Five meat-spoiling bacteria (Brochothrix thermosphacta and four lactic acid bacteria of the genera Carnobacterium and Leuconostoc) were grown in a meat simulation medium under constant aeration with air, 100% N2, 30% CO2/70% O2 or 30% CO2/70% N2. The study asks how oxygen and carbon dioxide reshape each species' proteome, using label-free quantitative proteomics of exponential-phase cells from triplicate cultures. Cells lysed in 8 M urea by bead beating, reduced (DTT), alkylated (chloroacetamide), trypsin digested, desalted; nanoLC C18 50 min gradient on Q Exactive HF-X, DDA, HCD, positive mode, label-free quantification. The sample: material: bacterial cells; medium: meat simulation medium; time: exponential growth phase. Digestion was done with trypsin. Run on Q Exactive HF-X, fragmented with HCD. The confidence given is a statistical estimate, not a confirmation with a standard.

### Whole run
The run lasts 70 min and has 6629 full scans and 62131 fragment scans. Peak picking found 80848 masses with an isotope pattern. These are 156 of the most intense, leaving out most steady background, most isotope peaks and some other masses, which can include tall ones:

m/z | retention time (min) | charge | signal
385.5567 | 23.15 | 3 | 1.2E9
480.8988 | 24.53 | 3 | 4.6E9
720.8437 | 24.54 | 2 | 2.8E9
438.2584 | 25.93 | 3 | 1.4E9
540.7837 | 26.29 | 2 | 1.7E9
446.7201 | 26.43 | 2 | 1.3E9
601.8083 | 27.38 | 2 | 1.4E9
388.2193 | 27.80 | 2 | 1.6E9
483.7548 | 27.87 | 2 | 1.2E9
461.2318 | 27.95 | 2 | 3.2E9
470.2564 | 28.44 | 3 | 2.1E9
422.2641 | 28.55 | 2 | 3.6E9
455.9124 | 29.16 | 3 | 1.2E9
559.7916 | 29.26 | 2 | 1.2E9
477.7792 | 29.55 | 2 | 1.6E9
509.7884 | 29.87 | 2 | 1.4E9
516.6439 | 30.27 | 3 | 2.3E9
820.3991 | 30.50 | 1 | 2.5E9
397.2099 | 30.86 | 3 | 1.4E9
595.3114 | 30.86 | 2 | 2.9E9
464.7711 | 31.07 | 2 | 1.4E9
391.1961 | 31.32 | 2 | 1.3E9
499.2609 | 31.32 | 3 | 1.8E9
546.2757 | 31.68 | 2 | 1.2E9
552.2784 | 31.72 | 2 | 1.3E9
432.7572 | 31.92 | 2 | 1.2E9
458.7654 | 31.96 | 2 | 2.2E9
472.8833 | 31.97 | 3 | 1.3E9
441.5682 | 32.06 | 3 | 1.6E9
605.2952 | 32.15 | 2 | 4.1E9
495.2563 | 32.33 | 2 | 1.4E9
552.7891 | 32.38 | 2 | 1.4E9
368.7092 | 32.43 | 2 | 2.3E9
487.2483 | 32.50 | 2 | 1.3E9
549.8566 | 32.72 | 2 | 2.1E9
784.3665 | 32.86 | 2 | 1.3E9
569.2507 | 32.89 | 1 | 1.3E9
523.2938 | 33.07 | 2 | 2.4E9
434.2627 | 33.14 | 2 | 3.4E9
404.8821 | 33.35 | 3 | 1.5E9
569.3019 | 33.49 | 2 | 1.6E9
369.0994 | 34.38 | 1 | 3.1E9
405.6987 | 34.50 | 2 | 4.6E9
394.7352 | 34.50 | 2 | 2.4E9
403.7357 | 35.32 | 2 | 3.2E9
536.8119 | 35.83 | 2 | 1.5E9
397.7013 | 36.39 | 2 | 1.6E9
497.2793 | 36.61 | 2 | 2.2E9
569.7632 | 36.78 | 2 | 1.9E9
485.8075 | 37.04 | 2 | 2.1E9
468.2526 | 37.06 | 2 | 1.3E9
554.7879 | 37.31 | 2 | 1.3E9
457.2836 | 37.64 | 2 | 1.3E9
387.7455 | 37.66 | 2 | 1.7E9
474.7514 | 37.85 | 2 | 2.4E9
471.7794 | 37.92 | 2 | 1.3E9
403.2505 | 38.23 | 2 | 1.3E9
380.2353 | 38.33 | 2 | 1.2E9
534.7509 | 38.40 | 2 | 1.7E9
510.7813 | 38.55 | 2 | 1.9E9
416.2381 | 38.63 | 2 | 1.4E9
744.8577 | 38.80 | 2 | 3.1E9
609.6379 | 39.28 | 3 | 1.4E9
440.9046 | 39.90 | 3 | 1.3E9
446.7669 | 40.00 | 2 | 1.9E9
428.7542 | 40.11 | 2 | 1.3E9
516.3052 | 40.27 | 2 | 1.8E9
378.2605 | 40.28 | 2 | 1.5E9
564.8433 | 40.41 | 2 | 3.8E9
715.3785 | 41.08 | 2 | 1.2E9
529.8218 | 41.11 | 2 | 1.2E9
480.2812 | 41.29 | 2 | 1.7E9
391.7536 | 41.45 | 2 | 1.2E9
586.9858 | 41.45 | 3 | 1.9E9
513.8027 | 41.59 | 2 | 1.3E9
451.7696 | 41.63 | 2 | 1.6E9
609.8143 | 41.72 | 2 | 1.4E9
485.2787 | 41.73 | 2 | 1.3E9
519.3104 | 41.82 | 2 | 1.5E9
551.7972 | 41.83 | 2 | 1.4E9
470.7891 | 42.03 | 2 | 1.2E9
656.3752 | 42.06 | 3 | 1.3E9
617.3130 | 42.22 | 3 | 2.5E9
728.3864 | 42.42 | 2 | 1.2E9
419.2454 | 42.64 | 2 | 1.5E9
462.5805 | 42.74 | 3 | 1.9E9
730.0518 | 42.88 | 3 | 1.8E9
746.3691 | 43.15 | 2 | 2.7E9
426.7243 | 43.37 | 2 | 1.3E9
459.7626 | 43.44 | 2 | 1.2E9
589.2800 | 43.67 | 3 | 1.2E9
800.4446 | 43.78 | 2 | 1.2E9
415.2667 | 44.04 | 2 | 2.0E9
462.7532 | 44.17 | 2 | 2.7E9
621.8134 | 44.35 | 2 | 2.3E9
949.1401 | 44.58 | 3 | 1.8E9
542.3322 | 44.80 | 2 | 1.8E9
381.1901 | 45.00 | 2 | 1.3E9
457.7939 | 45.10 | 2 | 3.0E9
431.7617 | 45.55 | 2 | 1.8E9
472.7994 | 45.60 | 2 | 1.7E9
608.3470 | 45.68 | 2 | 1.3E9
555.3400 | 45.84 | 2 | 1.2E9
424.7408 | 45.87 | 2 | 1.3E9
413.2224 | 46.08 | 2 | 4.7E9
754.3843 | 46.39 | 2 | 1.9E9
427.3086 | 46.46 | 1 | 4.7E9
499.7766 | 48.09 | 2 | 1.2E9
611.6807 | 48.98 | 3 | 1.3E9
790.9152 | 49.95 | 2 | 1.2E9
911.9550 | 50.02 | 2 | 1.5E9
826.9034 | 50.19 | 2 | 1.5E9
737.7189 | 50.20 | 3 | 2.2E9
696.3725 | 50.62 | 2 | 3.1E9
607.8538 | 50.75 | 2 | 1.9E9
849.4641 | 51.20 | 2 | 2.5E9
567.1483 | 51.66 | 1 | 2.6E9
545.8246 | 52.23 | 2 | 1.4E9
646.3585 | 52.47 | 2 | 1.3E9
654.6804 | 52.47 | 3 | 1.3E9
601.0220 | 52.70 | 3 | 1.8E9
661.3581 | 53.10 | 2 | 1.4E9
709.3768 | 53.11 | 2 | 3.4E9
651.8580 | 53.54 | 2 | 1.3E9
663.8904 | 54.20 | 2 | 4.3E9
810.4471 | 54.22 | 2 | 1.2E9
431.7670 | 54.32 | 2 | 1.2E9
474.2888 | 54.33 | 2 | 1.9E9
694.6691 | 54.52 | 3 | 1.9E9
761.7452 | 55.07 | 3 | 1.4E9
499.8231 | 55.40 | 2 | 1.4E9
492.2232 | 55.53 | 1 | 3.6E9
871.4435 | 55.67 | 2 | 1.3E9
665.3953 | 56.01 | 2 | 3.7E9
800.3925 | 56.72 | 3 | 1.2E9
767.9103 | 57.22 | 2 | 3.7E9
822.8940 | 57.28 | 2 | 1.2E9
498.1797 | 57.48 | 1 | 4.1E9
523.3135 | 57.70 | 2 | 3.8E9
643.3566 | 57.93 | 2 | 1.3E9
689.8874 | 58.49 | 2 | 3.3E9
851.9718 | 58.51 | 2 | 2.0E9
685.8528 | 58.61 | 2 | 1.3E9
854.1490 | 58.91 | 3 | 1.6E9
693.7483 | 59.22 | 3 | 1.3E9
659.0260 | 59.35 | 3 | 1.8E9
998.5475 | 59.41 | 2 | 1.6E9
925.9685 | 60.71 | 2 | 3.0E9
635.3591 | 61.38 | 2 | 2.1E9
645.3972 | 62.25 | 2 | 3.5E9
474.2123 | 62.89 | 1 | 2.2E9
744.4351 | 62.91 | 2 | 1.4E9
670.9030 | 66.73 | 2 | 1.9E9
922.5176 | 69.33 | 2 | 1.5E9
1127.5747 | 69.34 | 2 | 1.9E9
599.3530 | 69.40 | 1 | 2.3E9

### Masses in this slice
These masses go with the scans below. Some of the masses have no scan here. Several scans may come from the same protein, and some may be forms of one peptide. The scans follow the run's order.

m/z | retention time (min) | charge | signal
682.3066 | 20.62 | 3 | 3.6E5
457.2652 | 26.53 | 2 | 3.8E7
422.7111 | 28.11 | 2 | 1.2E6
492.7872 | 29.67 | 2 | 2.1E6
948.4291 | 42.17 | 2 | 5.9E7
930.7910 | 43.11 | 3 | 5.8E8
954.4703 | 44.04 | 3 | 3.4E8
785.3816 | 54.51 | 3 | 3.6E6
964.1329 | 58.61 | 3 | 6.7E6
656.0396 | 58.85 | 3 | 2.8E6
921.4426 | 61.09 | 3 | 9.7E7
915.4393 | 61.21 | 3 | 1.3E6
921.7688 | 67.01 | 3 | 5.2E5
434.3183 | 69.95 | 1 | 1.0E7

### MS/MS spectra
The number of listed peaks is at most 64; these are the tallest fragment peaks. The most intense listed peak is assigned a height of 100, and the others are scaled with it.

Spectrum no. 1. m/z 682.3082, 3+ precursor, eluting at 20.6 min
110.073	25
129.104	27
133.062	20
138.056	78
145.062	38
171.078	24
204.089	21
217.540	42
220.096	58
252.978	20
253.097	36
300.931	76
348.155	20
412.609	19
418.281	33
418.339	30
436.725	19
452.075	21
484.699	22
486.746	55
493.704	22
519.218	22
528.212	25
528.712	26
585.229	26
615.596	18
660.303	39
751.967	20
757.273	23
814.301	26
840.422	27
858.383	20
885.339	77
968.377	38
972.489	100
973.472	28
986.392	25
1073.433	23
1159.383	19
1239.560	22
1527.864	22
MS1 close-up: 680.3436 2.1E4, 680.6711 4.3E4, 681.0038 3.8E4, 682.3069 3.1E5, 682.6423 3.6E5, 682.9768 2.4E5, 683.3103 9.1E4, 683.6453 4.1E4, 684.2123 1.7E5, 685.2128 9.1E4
Hits: no reliable match

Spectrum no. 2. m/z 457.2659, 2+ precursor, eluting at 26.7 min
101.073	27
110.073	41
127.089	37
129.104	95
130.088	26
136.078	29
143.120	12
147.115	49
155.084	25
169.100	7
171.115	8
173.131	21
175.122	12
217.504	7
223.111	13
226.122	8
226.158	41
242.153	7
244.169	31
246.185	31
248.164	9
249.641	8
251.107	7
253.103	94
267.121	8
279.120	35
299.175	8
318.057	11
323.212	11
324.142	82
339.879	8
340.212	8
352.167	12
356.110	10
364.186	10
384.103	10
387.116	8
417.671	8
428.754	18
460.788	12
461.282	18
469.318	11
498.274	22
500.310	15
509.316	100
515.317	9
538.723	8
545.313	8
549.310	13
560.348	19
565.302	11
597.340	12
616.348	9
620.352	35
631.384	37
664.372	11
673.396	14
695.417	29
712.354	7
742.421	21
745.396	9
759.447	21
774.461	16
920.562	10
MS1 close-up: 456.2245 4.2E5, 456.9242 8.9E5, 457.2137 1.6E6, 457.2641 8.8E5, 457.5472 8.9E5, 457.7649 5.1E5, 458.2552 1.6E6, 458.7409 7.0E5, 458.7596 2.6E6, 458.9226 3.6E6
Hits:
1. GPQAVNVTK, 99%
Source protein: Cold-shock protein (RAK27_02485, A0AAW9JXU8)
Assignments: 147.12 [y(1)+], 248.16 [y(2)+], 461.28 [y(4)+], 560.35 [y(5)+], 631.38 [y(6)+], 759.45 [y(7)+], 428.75 [y(8)++], 155.08 [b(2)+], 129.10 [y(1)-H2O+], 130.09 [y(1)-NH3+], 742.42 [y(7)-NH3+], 127.09 [a(2)+], 101.07 [imm. Q]

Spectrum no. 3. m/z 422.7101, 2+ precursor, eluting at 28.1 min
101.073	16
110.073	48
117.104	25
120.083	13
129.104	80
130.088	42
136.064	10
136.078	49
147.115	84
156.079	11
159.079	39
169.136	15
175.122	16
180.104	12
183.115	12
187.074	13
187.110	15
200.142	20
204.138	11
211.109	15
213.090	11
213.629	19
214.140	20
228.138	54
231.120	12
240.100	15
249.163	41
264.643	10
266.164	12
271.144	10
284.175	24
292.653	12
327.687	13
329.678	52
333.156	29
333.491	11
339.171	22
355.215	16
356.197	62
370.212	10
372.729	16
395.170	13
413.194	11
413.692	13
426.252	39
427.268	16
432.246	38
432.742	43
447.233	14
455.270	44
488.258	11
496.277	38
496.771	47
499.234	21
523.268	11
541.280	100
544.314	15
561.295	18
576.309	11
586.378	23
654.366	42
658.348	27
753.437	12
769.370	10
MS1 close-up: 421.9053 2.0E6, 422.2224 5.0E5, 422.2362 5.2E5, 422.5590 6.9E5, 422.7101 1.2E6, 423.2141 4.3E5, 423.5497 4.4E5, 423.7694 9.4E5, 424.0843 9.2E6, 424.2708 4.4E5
Hits:
1. DAPDIEGK, 50%
2. none of these, 50%
Source protein: Sugar ABC transporter substrate-binding protein (RAK27_03945, A0AAW9K2Y7), if the peptide is right
Assignments: 147.12 [y(1)+], 204.14 [y(2)+], 561.30 [y(5)+], 658.35 [y(6)+], 329.68 [y(6)++], 187.07 [b(2)+], 129.10 [y(1)-H2O+], 130.09 [y(1)-NH3+], 187.11 [y(2)-NH3+], 159.08 [a(2)+]

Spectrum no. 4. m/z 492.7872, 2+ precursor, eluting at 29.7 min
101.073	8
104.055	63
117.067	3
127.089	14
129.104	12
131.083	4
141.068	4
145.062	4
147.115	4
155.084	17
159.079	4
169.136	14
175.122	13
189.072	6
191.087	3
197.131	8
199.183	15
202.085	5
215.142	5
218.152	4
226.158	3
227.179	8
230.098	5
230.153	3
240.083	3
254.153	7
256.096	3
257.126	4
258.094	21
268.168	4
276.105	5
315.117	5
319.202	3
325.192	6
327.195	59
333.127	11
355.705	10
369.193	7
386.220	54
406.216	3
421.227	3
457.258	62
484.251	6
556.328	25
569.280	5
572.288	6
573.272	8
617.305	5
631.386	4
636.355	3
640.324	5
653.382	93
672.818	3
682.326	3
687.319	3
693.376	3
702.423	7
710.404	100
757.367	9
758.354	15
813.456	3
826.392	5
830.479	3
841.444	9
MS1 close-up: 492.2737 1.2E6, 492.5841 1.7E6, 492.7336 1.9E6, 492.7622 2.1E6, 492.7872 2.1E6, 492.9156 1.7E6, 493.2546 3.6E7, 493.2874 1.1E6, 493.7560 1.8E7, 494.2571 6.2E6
Against scan 2, the neutral mass is about 71.04 Da heavier. The peaks in common include that scan's b(2)+. Moved by the same mass: scan 2's y(1)+ to 218.15 (y(2)+ here), y(2)+ to 319.20 (y(3)+ here), y(5)+ to 631.39 (y(6)+ here), y(6)+ to 702.42 (y(7)+ here), y(7)+ to 830.48 (y(8)+ here).
Hits:
1. GPQAVNVTKA, 90%
Source protein: Cold-shock protein (RAK27_02485, A0AAW9JXU8)
Assignments: 218.15 [y(2)+], 319.20 [y(3)+], 631.39 [y(6)+], 702.42 [y(7)+], 830.48 [y(8)+], 155.08 [b(2)+], 813.46 [y(8)-NH3+], 127.09 [a(2)+], 101.07 [imm. Q]

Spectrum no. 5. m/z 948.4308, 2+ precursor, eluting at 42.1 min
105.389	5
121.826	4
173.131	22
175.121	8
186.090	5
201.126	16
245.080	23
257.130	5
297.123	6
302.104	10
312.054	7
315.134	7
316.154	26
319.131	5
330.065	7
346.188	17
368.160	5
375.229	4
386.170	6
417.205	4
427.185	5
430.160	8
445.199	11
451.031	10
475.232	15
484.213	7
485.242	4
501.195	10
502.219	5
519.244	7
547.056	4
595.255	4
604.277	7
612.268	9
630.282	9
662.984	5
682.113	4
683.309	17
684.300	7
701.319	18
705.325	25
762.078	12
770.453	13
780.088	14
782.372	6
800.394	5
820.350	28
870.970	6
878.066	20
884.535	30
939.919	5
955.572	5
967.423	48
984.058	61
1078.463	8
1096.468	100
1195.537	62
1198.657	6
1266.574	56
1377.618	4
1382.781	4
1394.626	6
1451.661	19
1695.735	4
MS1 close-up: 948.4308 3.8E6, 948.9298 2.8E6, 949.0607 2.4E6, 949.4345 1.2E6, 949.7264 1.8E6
Hits:
1. SLDEGQAVEFDTEEGNR, 99%
Source protein: Cold-shock protein (RAK27_02485, A0AAW9JXU8)
Assignments: 175.12 [y(1)+], 346.19 [y(3)+], 475.23 [y(4)+], 604.28 [y(5)+], 705.33 [y(6)+], 820.35 [y(7)+], 967.42 [y(8)+], 484.21 [y(8)++], 1096.47 [y(9)+], 1195.54 [y(10)+], 1266.57 [y(11)+], 1394.63 [y(12)+], 1451.66 [y(13)+], 1695.74 [y(15)+], 201.13 [b(2)+], 316.15 [b(3)+], 445.20 [b(4)+], 502.22 [b(5)+], 630.28 [b(6)+], 701.32 [b(7)+], 800.39 [b(8)+], 1078.46 [y(9)-H2O+], 1377.62 [y(12)-NH3+], 427.19 [b(4)-H2O+], 612.27 [b(6)-H2O+], 683.31 [b(7)-H2O+], 782.37 [b(8)-H2O+], 173.13 [a(2)+], 417.21 [a(4)+], 939.92 [precursor-NH3++], 186.09 [int GQ], 245.08 [int DE], 257.13 [int GQA], 297.12 [int EGQ-H2O], 302.10 [int DEG], 315.13 [int EGQ], 386.17 [int EGQA], 430.16 [int DEGQ]

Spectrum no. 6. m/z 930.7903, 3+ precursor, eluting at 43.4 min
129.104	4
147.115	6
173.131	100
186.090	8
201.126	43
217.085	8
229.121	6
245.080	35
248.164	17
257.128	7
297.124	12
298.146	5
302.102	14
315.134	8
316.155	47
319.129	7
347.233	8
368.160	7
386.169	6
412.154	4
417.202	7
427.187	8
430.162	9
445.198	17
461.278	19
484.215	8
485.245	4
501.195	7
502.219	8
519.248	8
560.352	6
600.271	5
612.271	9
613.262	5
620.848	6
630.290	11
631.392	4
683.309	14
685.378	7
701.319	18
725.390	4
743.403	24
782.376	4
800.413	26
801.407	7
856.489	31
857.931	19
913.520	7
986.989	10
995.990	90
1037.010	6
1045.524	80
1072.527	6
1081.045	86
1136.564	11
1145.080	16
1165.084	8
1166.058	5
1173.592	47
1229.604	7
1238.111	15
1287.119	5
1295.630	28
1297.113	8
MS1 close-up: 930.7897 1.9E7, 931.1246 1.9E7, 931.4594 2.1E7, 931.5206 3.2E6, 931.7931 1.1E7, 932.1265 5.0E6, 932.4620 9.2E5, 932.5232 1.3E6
Against scan 5, the neutral mass is about 894.50 Da heavier. The peaks in common include that scan's b(2)+, b(3)+, b(4)+, b(5)+ and b(7)+.
Hits:
1. SLDEGQAVEFDTEEGNRGPQAVNVTK, 99%
Source protein: Cold-shock protein (RAK27_02485, A0AAW9JXU8)
Assignments: 147.12 [y(1)+], 248.16 [y(2)+], 347.23 [y(3)+], 461.28 [y(4)+], 560.35 [y(5)+], 913.52 [y(9)+], 620.85 [y(12)++], 685.38 [y(13)++], 800.41 [y(15)++], 857.93 [y(16)++], 995.99 [y(18)++], 1045.52 [y(19)++], 1081.05 [y(20)++], 1145.08 [y(21)++], 1173.59 [y(22)++], 1238.11 [y(23)++], 1295.63 [y(24)++], 201.13 [b(2)+], 316.16 [b(3)+], 445.20 [b(4)+], 502.22 [b(5)+], 701.32 [b(7)+], 129.10 [y(1)-H2O+], 986.99 [y(18)-H2O++], 1037.01 [y(19)-NH3++], 1072.53 [y(20)-NH3++], 1136.56 [y(21)-NH3++], 1229.60 [y(23)-NH3++], 1287.12 [y(24)-NH3++], 298.15 [b(3)-H2O+], 427.19 [b(4)-H2O+], 484.22 [b(5)-H2O+], 612.27 [b(6)-H2O+], 683.31 [b(7)-H2O+], 782.38 [b(8)-H2O+], 173.13 [a(2)+], 417.20 [a(4)+], 186.09 [int GQ], 217.09 [int DT], 229.12 [int LD], 245.08 [int DE], 257.13 [int GQA], 297.12 [int EGQ-H2O], 302.10 [int DEG], 315.13 [int EGQ], 386.17 [int EGQA], 430.16 [int DEGQ]

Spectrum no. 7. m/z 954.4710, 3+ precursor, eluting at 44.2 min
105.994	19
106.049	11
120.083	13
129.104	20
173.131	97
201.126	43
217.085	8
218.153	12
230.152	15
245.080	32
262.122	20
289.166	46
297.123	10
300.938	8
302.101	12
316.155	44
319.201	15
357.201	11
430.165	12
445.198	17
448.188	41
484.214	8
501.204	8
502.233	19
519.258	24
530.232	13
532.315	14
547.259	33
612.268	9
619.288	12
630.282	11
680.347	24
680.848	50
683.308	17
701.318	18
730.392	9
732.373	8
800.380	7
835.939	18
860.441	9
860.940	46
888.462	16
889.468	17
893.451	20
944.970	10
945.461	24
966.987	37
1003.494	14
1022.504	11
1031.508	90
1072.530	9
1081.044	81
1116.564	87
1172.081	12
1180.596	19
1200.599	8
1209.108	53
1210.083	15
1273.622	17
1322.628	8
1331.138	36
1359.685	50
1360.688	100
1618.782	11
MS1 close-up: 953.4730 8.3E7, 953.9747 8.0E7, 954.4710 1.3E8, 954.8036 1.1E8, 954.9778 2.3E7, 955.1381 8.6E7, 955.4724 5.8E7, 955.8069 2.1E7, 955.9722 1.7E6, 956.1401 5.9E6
Against scan 6, the neutral mass is about 71.04 Da heavier. Recurring here: that scan's b(2)+, b(3)+, b(4)+ and b(7)+. Moved by the same mass, divided by the ion's charge: that scan's y(1)+ to 218.15 (y(2)+ here), y(2)+ to 319.20 (y(3)+ here), y(4)+ to 532.32 (y(5)+ here), y(15)++ to 835.94 (y(16)++ here), y(16)++ to 893.45 (y(17)++ here).
Hits:
1. SLDEGQAVEFDTEEGNRGPQAVNVTKA, 99%
Source protein: Cold-shock protein (RAK27_02485, A0AAW9JXU8)
Assignments: 218.15 [y(2)+], 319.20 [y(3)+], 532.32 [y(5)+], 835.94 [y(16)++], 893.45 [y(17)++], 966.99 [y(18)++], 1031.51 [y(19)++], 1081.04 [y(20)++], 1116.56 [y(21)++], 1180.60 [y(22)++], 1209.11 [y(23)++], 1273.62 [y(24)++], 1331.14 [y(25)++], 201.13 [b(2)+], 316.16 [b(3)+], 445.20 [b(4)+], 630.28 [b(6)+], 701.32 [b(7)+], 1322.63 [b(25)++], 1022.50 [y(19)-H2O++], 1072.53 [y(20)-NH3++], 1172.08 [y(22)-NH3++], 1200.60 [y(23)-NH3++], 484.21 [b(5)-H2O+], 612.27 [b(6)-H2O+], 683.31 [b(7)-H2O+], 173.13 [a(2)+], 217.09 [int DT], 230.15 [int TK], 245.08 [int DE], 302.10 [int DEG], 430.17 [int DEGQ], 120.08 [imm. F]

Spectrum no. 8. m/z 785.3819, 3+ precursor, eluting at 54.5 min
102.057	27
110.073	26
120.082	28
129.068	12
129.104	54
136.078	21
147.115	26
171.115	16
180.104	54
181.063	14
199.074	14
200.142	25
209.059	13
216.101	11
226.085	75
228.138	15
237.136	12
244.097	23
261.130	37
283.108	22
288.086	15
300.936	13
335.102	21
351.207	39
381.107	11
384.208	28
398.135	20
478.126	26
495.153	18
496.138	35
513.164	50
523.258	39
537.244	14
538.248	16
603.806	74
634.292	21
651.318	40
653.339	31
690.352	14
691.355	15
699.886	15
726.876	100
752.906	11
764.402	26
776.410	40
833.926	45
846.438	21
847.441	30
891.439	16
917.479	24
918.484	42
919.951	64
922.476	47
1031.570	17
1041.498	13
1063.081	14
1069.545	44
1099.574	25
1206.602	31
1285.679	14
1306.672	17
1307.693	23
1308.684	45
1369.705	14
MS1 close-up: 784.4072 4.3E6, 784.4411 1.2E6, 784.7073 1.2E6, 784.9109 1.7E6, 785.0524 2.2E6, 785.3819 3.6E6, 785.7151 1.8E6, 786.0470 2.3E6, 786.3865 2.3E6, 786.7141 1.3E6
Hits:
1. IESEDGGDVFVHFSAIQGDGFK, 99%
Source protein: Cold-shock protein (RAK27_02485, A0AAW9JXU8)
Assignments: 147.12 [y(1)+], 351.21 [y(3)+], 523.26 [y(5)+], 651.32 [y(6)+], 764.40 [y(7)+], 922.48 [y(9)+], 1069.55 [y(10)+], 1206.60 [y(11)+], 603.81 [y(11)++], 653.34 [y(12)++], 726.88 [y(13)++], 776.41 [y(14)++], 833.93 [y(15)++], 129.10 [y(1)-H2O+], 634.29 [y(6)-NH3+], 384.21 [int FVH], 102.06 [imm. E], 110.07 [imm. H], 120.08 [imm. F]

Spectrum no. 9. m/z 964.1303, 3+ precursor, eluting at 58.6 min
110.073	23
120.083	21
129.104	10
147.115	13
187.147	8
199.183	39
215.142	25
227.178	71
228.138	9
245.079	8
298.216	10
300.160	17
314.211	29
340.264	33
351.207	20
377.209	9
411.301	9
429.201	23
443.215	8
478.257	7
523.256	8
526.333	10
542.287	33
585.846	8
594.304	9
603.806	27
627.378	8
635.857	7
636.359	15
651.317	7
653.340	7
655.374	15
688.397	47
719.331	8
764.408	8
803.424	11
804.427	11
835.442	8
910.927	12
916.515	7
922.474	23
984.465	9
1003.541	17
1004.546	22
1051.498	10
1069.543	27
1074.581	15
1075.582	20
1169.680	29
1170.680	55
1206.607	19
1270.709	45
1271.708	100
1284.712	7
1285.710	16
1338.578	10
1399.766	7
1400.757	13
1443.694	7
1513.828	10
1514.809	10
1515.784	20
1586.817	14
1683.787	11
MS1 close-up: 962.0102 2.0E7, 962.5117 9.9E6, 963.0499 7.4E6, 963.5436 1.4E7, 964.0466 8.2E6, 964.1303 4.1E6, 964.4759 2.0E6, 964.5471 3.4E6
Relative to scan 8, this peptide measures about 536.25 Da heavier. Recurring here: that scan's y(5)+, y(6)+, y(7)+, y(9)+, y(10)+, y(11)+, y(11)++ and y(12)++.
Hits:
1. KGFGFIESEDGGDVFVHFSAIQGDGFK, 90%
Source protein: Cold-shock protein (RAK27_02485, A0AAW9JXU8)
Assignments: 147.12 [y(1)+], 351.21 [y(3)+], 523.26 [y(5)+], 651.32 [y(6)+], 764.41 [y(7)+], 835.44 [y(8)+], 922.47 [y(9)+], 1069.54 [y(10)+], 1206.61 [y(11)+], 603.81 [y(11)++], 653.34 [y(12)++], 129.10 [y(1)-H2O+], 110.07 [imm. H], 120.08 [imm. F]

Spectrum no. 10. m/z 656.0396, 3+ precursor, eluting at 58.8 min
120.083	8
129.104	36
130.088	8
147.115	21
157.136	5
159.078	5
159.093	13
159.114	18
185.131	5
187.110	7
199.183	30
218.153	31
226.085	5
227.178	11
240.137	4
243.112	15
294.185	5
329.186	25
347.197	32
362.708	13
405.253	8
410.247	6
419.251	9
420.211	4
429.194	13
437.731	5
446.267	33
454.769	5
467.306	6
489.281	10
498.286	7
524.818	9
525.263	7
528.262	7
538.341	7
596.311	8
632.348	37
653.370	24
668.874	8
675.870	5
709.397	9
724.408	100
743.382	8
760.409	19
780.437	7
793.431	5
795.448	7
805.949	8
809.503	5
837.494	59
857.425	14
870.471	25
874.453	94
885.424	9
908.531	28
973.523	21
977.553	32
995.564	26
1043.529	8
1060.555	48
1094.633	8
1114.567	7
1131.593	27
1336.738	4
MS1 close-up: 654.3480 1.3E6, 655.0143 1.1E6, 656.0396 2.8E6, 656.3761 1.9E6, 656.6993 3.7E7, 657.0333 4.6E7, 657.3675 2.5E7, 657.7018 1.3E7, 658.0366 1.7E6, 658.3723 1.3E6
Hits:
1. LIEFLARPENQLTFFK, 90%
Source protein: Sugar ABC transporter substrate-binding protein (RAK27_03945, A0AAW9K2Y7)
Assignments: 147.12 [y(1)+], 294.19 [y(2)+], 675.87 [y(11)++], 805.95 [y(13)++], 870.47 [y(14)++], 227.18 [b(2)+], 129.10 [y(1)-H2O+], 130.09 [y(1)-NH3+], 199.18 [a(2)+], 120.08 [imm. F]

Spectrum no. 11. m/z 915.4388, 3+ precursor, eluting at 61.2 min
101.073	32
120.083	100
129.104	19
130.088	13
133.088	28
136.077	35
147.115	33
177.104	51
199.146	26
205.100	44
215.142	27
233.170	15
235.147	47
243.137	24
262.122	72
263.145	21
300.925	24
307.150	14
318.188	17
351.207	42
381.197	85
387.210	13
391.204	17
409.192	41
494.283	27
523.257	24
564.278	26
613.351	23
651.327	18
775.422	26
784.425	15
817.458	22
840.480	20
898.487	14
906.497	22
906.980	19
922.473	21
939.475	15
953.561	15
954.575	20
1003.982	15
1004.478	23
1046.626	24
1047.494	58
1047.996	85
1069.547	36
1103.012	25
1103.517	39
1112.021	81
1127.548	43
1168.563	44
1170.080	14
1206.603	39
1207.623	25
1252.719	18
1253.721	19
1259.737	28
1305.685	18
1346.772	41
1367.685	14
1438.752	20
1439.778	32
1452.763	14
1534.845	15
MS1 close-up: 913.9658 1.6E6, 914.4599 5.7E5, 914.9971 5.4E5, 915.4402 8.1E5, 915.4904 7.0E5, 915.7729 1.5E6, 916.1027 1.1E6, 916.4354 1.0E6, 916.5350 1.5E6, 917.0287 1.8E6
Hits:
1. GFGFIESED(-18.01)GGDVFVHFSAIQGDGFK, 35%
2. GFGFIESEDGGD(-18.01)VFVHFSAIQGDGFK, 35%
3. GFGFIESE(-18.01)DGGDVFVHFSAIQGDGFK, 15%
4. none of these, 15%
The peaks do not settle the modification site.
Source protein: Cold-shock protein (RAK27_02485, A0AAW9JXU8)
Assignments, assuming the first: 147.12 [y(1)+], 351.21 [y(3)+], 523.26 [y(5)+], 922.47 [y(9)+], 1069.55 [y(10)+], 1206.60 [y(11)+], 1305.69 [y(12)+], 1452.76 [y(13)+], 1003.98 [y(19)++], 1112.02 [y(21)++], 1168.56 [y(22)++], 205.10 [b(2)+], 262.12 [b(3)+], 409.19 [b(4)+], 651.33 [b(6)+], 1047.49 [b(20)++], 129.10 [y(1)-H2O+], 130.09 [y(1)-NH3+], 1103.52 [y(21)-NH3++], 1103.01 [b(21)-NH3++], 177.10 [a(2)+], 381.20 [a(4)+], 318.19 [int GFI], 101.07 [imm. Q], 120.08 [imm. F], 1004.48 [y(19)++ isotope], 1048.00 [b(20)++ isotope]

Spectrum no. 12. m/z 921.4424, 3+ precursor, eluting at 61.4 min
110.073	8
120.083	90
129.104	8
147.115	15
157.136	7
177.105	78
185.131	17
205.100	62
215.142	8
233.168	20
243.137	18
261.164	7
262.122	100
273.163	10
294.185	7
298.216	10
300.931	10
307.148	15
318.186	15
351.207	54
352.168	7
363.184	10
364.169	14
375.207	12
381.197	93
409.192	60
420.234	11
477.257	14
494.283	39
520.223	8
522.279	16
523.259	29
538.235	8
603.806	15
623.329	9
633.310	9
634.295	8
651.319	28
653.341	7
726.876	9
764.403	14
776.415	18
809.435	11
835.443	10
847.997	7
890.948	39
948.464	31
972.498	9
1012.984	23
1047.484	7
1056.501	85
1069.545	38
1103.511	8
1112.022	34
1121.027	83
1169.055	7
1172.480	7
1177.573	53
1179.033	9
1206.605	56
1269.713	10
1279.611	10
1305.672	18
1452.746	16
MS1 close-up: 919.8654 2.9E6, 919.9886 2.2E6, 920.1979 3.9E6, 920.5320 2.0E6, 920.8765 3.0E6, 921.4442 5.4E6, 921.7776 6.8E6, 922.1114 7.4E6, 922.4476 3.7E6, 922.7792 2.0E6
Compared with scan 9, this peptide measures about 128.06 Da lighter. The peaks in common include scan 9's y(3)+, y(5)+, y(7)+, y(8)+, y(10)+, y(11)+, y(11)++ and y(12)++.
Hits:
1. GFGFIESEDGGDVFVHFSAIQGDGFK, 99%
Source protein: Cold-shock protein (RAK27_02485, A0AAW9JXU8)
Assignments: 147.12 [y(1)+], 294.19 [y(2)+], 351.21 [y(3)+], 523.26 [y(5)+], 764.40 [y(7)+], 835.44 [y(8)+], 1069.55 [y(10)+], 1206.61 [y(11)+], 603.81 [y(11)++], 1305.67 [y(12)+], 653.34 [y(12)++], 1452.75 [y(13)+], 726.88 [y(13)++], 776.42 [y(14)++], 890.95 [y(17)++], 948.46 [y(18)++], 1012.98 [y(19)++], 1121.03 [y(21)++], 1177.57 [y(22)++], 1279.61 [y(24)++], 205.10 [b(2)+], 262.12 [b(3)+], 409.19 [b(4)+], 522.28 [b(5)+], 651.32 [b(6)+], 1056.50 [b(20)++], 129.10 [y(1)-H2O+], 634.30 [y(6)-NH3+], 1169.06 [y(22)-NH3++], 633.31 [b(6)-H2O+], 1112.02 [b(21)-NH3++], 177.11 [a(2)+], 381.20 [a(4)+], 494.28 [a(5)+], 623.33 [a(6)+], 157.14 [int AI-CO], 185.13 [int AI], 215.14 [int IE-CO], 233.17 [int FI-CO], 243.14 [int IE], 261.16 [int FI], 318.19 [int GFI], 352.17 [int FGF], 110.07 [imm. H], 120.08 [imm. F]

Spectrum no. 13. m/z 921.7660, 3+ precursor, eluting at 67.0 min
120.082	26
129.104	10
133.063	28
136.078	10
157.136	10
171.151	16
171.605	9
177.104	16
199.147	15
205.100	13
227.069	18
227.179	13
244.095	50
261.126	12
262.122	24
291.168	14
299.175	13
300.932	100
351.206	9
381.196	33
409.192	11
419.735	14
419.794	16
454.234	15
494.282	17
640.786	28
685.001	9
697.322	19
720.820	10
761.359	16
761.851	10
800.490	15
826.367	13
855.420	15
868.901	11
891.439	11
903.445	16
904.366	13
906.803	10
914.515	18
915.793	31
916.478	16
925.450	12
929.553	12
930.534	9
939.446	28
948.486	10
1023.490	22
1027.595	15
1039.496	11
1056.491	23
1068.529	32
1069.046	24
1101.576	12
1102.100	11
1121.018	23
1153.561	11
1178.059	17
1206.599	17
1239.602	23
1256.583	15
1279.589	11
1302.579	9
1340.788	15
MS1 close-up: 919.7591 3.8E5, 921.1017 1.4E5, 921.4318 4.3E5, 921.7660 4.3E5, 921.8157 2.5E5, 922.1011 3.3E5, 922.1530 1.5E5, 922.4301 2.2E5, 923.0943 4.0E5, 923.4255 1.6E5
Hits:
1. GFGFIESEDGGDVFVHFSAIQGDGFK with an M+1 precursor, 40%
2. GFGFIESEDGGDVFVHFSAIQ(+0.98)GDGFK, 5%
3. none of these, 55%
Either deamidation, or the instrument picked a heavier isotope.
Source protein: Cold-shock protein (RAK27_02485, A0AAW9JXU8), if the peptide is right
Assignments, assuming the first: 351.21 [y(3)+], 1206.60 [y(11)+], 1121.02 [y(21)++], 1279.59 [y(24)++], 205.10 [b(2)+], 262.12 [b(3)+], 409.19 [b(4)+], 1056.49 [b(20)++], 129.10 [y(1)-H2O+], 939.45 [y(18)-H2O++], 177.10 [a(2)+], 381.20 [a(4)+], 120.08 [imm. F]

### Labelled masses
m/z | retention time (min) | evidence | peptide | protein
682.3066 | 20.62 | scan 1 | unknown | -
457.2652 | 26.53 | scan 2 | GPQAVNVTK | Cold-shock protein (A0AAW9JXU8)
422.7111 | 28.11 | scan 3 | DAPDIEGK (uncertain) | Sugar ABC transporter substrate-binding protein (A0AAW9K2Y7), if the peptide is right
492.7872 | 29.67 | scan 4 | GPQAVNVTKA | Cold-shock protein (A0AAW9JXU8)
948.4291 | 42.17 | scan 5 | SLDEGQAVEFDTEEGNR | Cold-shock protein (A0AAW9JXU8)
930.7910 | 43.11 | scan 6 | SLDEGQAVEFDTEEGNRGPQAVNVTK | Cold-shock protein (A0AAW9JXU8)
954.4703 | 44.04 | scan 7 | SLDEGQAVEFDTEEGNRGPQAVNVTKA | Cold-shock protein (A0AAW9JXU8)
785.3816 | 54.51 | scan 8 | IESEDGGDVFVHFSAIQGDGFK | Cold-shock protein (A0AAW9JXU8)
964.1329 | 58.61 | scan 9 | KGFGFIESEDGGDVFVHFSAIQGDGFK | Cold-shock protein (A0AAW9JXU8)
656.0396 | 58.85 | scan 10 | LIEFLARPENQLTFFK | Sugar ABC transporter substrate-binding protein (A0AAW9K2Y7)
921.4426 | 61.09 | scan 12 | GFGFIESEDGGDVFVHFSAIQGDGFK | Cold-shock protein (A0AAW9JXU8)
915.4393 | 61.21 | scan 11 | GFGFIESED(-18.01)GGDVFVHFSAIQGDGFK (site uncertain) | Cold-shock protein (A0AAW9JXU8)
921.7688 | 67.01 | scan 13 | GFGFIESEDGGDVFVHFSAIQGDGFK with an M+1 precursor (only a guess) | Cold-shock protein (A0AAW9JXU8), if the peptide is right
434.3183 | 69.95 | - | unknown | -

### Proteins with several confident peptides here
- Scans 2, 4, 5, 6, 7, 8, 9, 11 and 12: 8 peptides of Cold-shock protein (RAK27_02485, A0AAW9JXU8). These scans cover residues 13-66 of its 66 residues. Scan 13 may belong here too.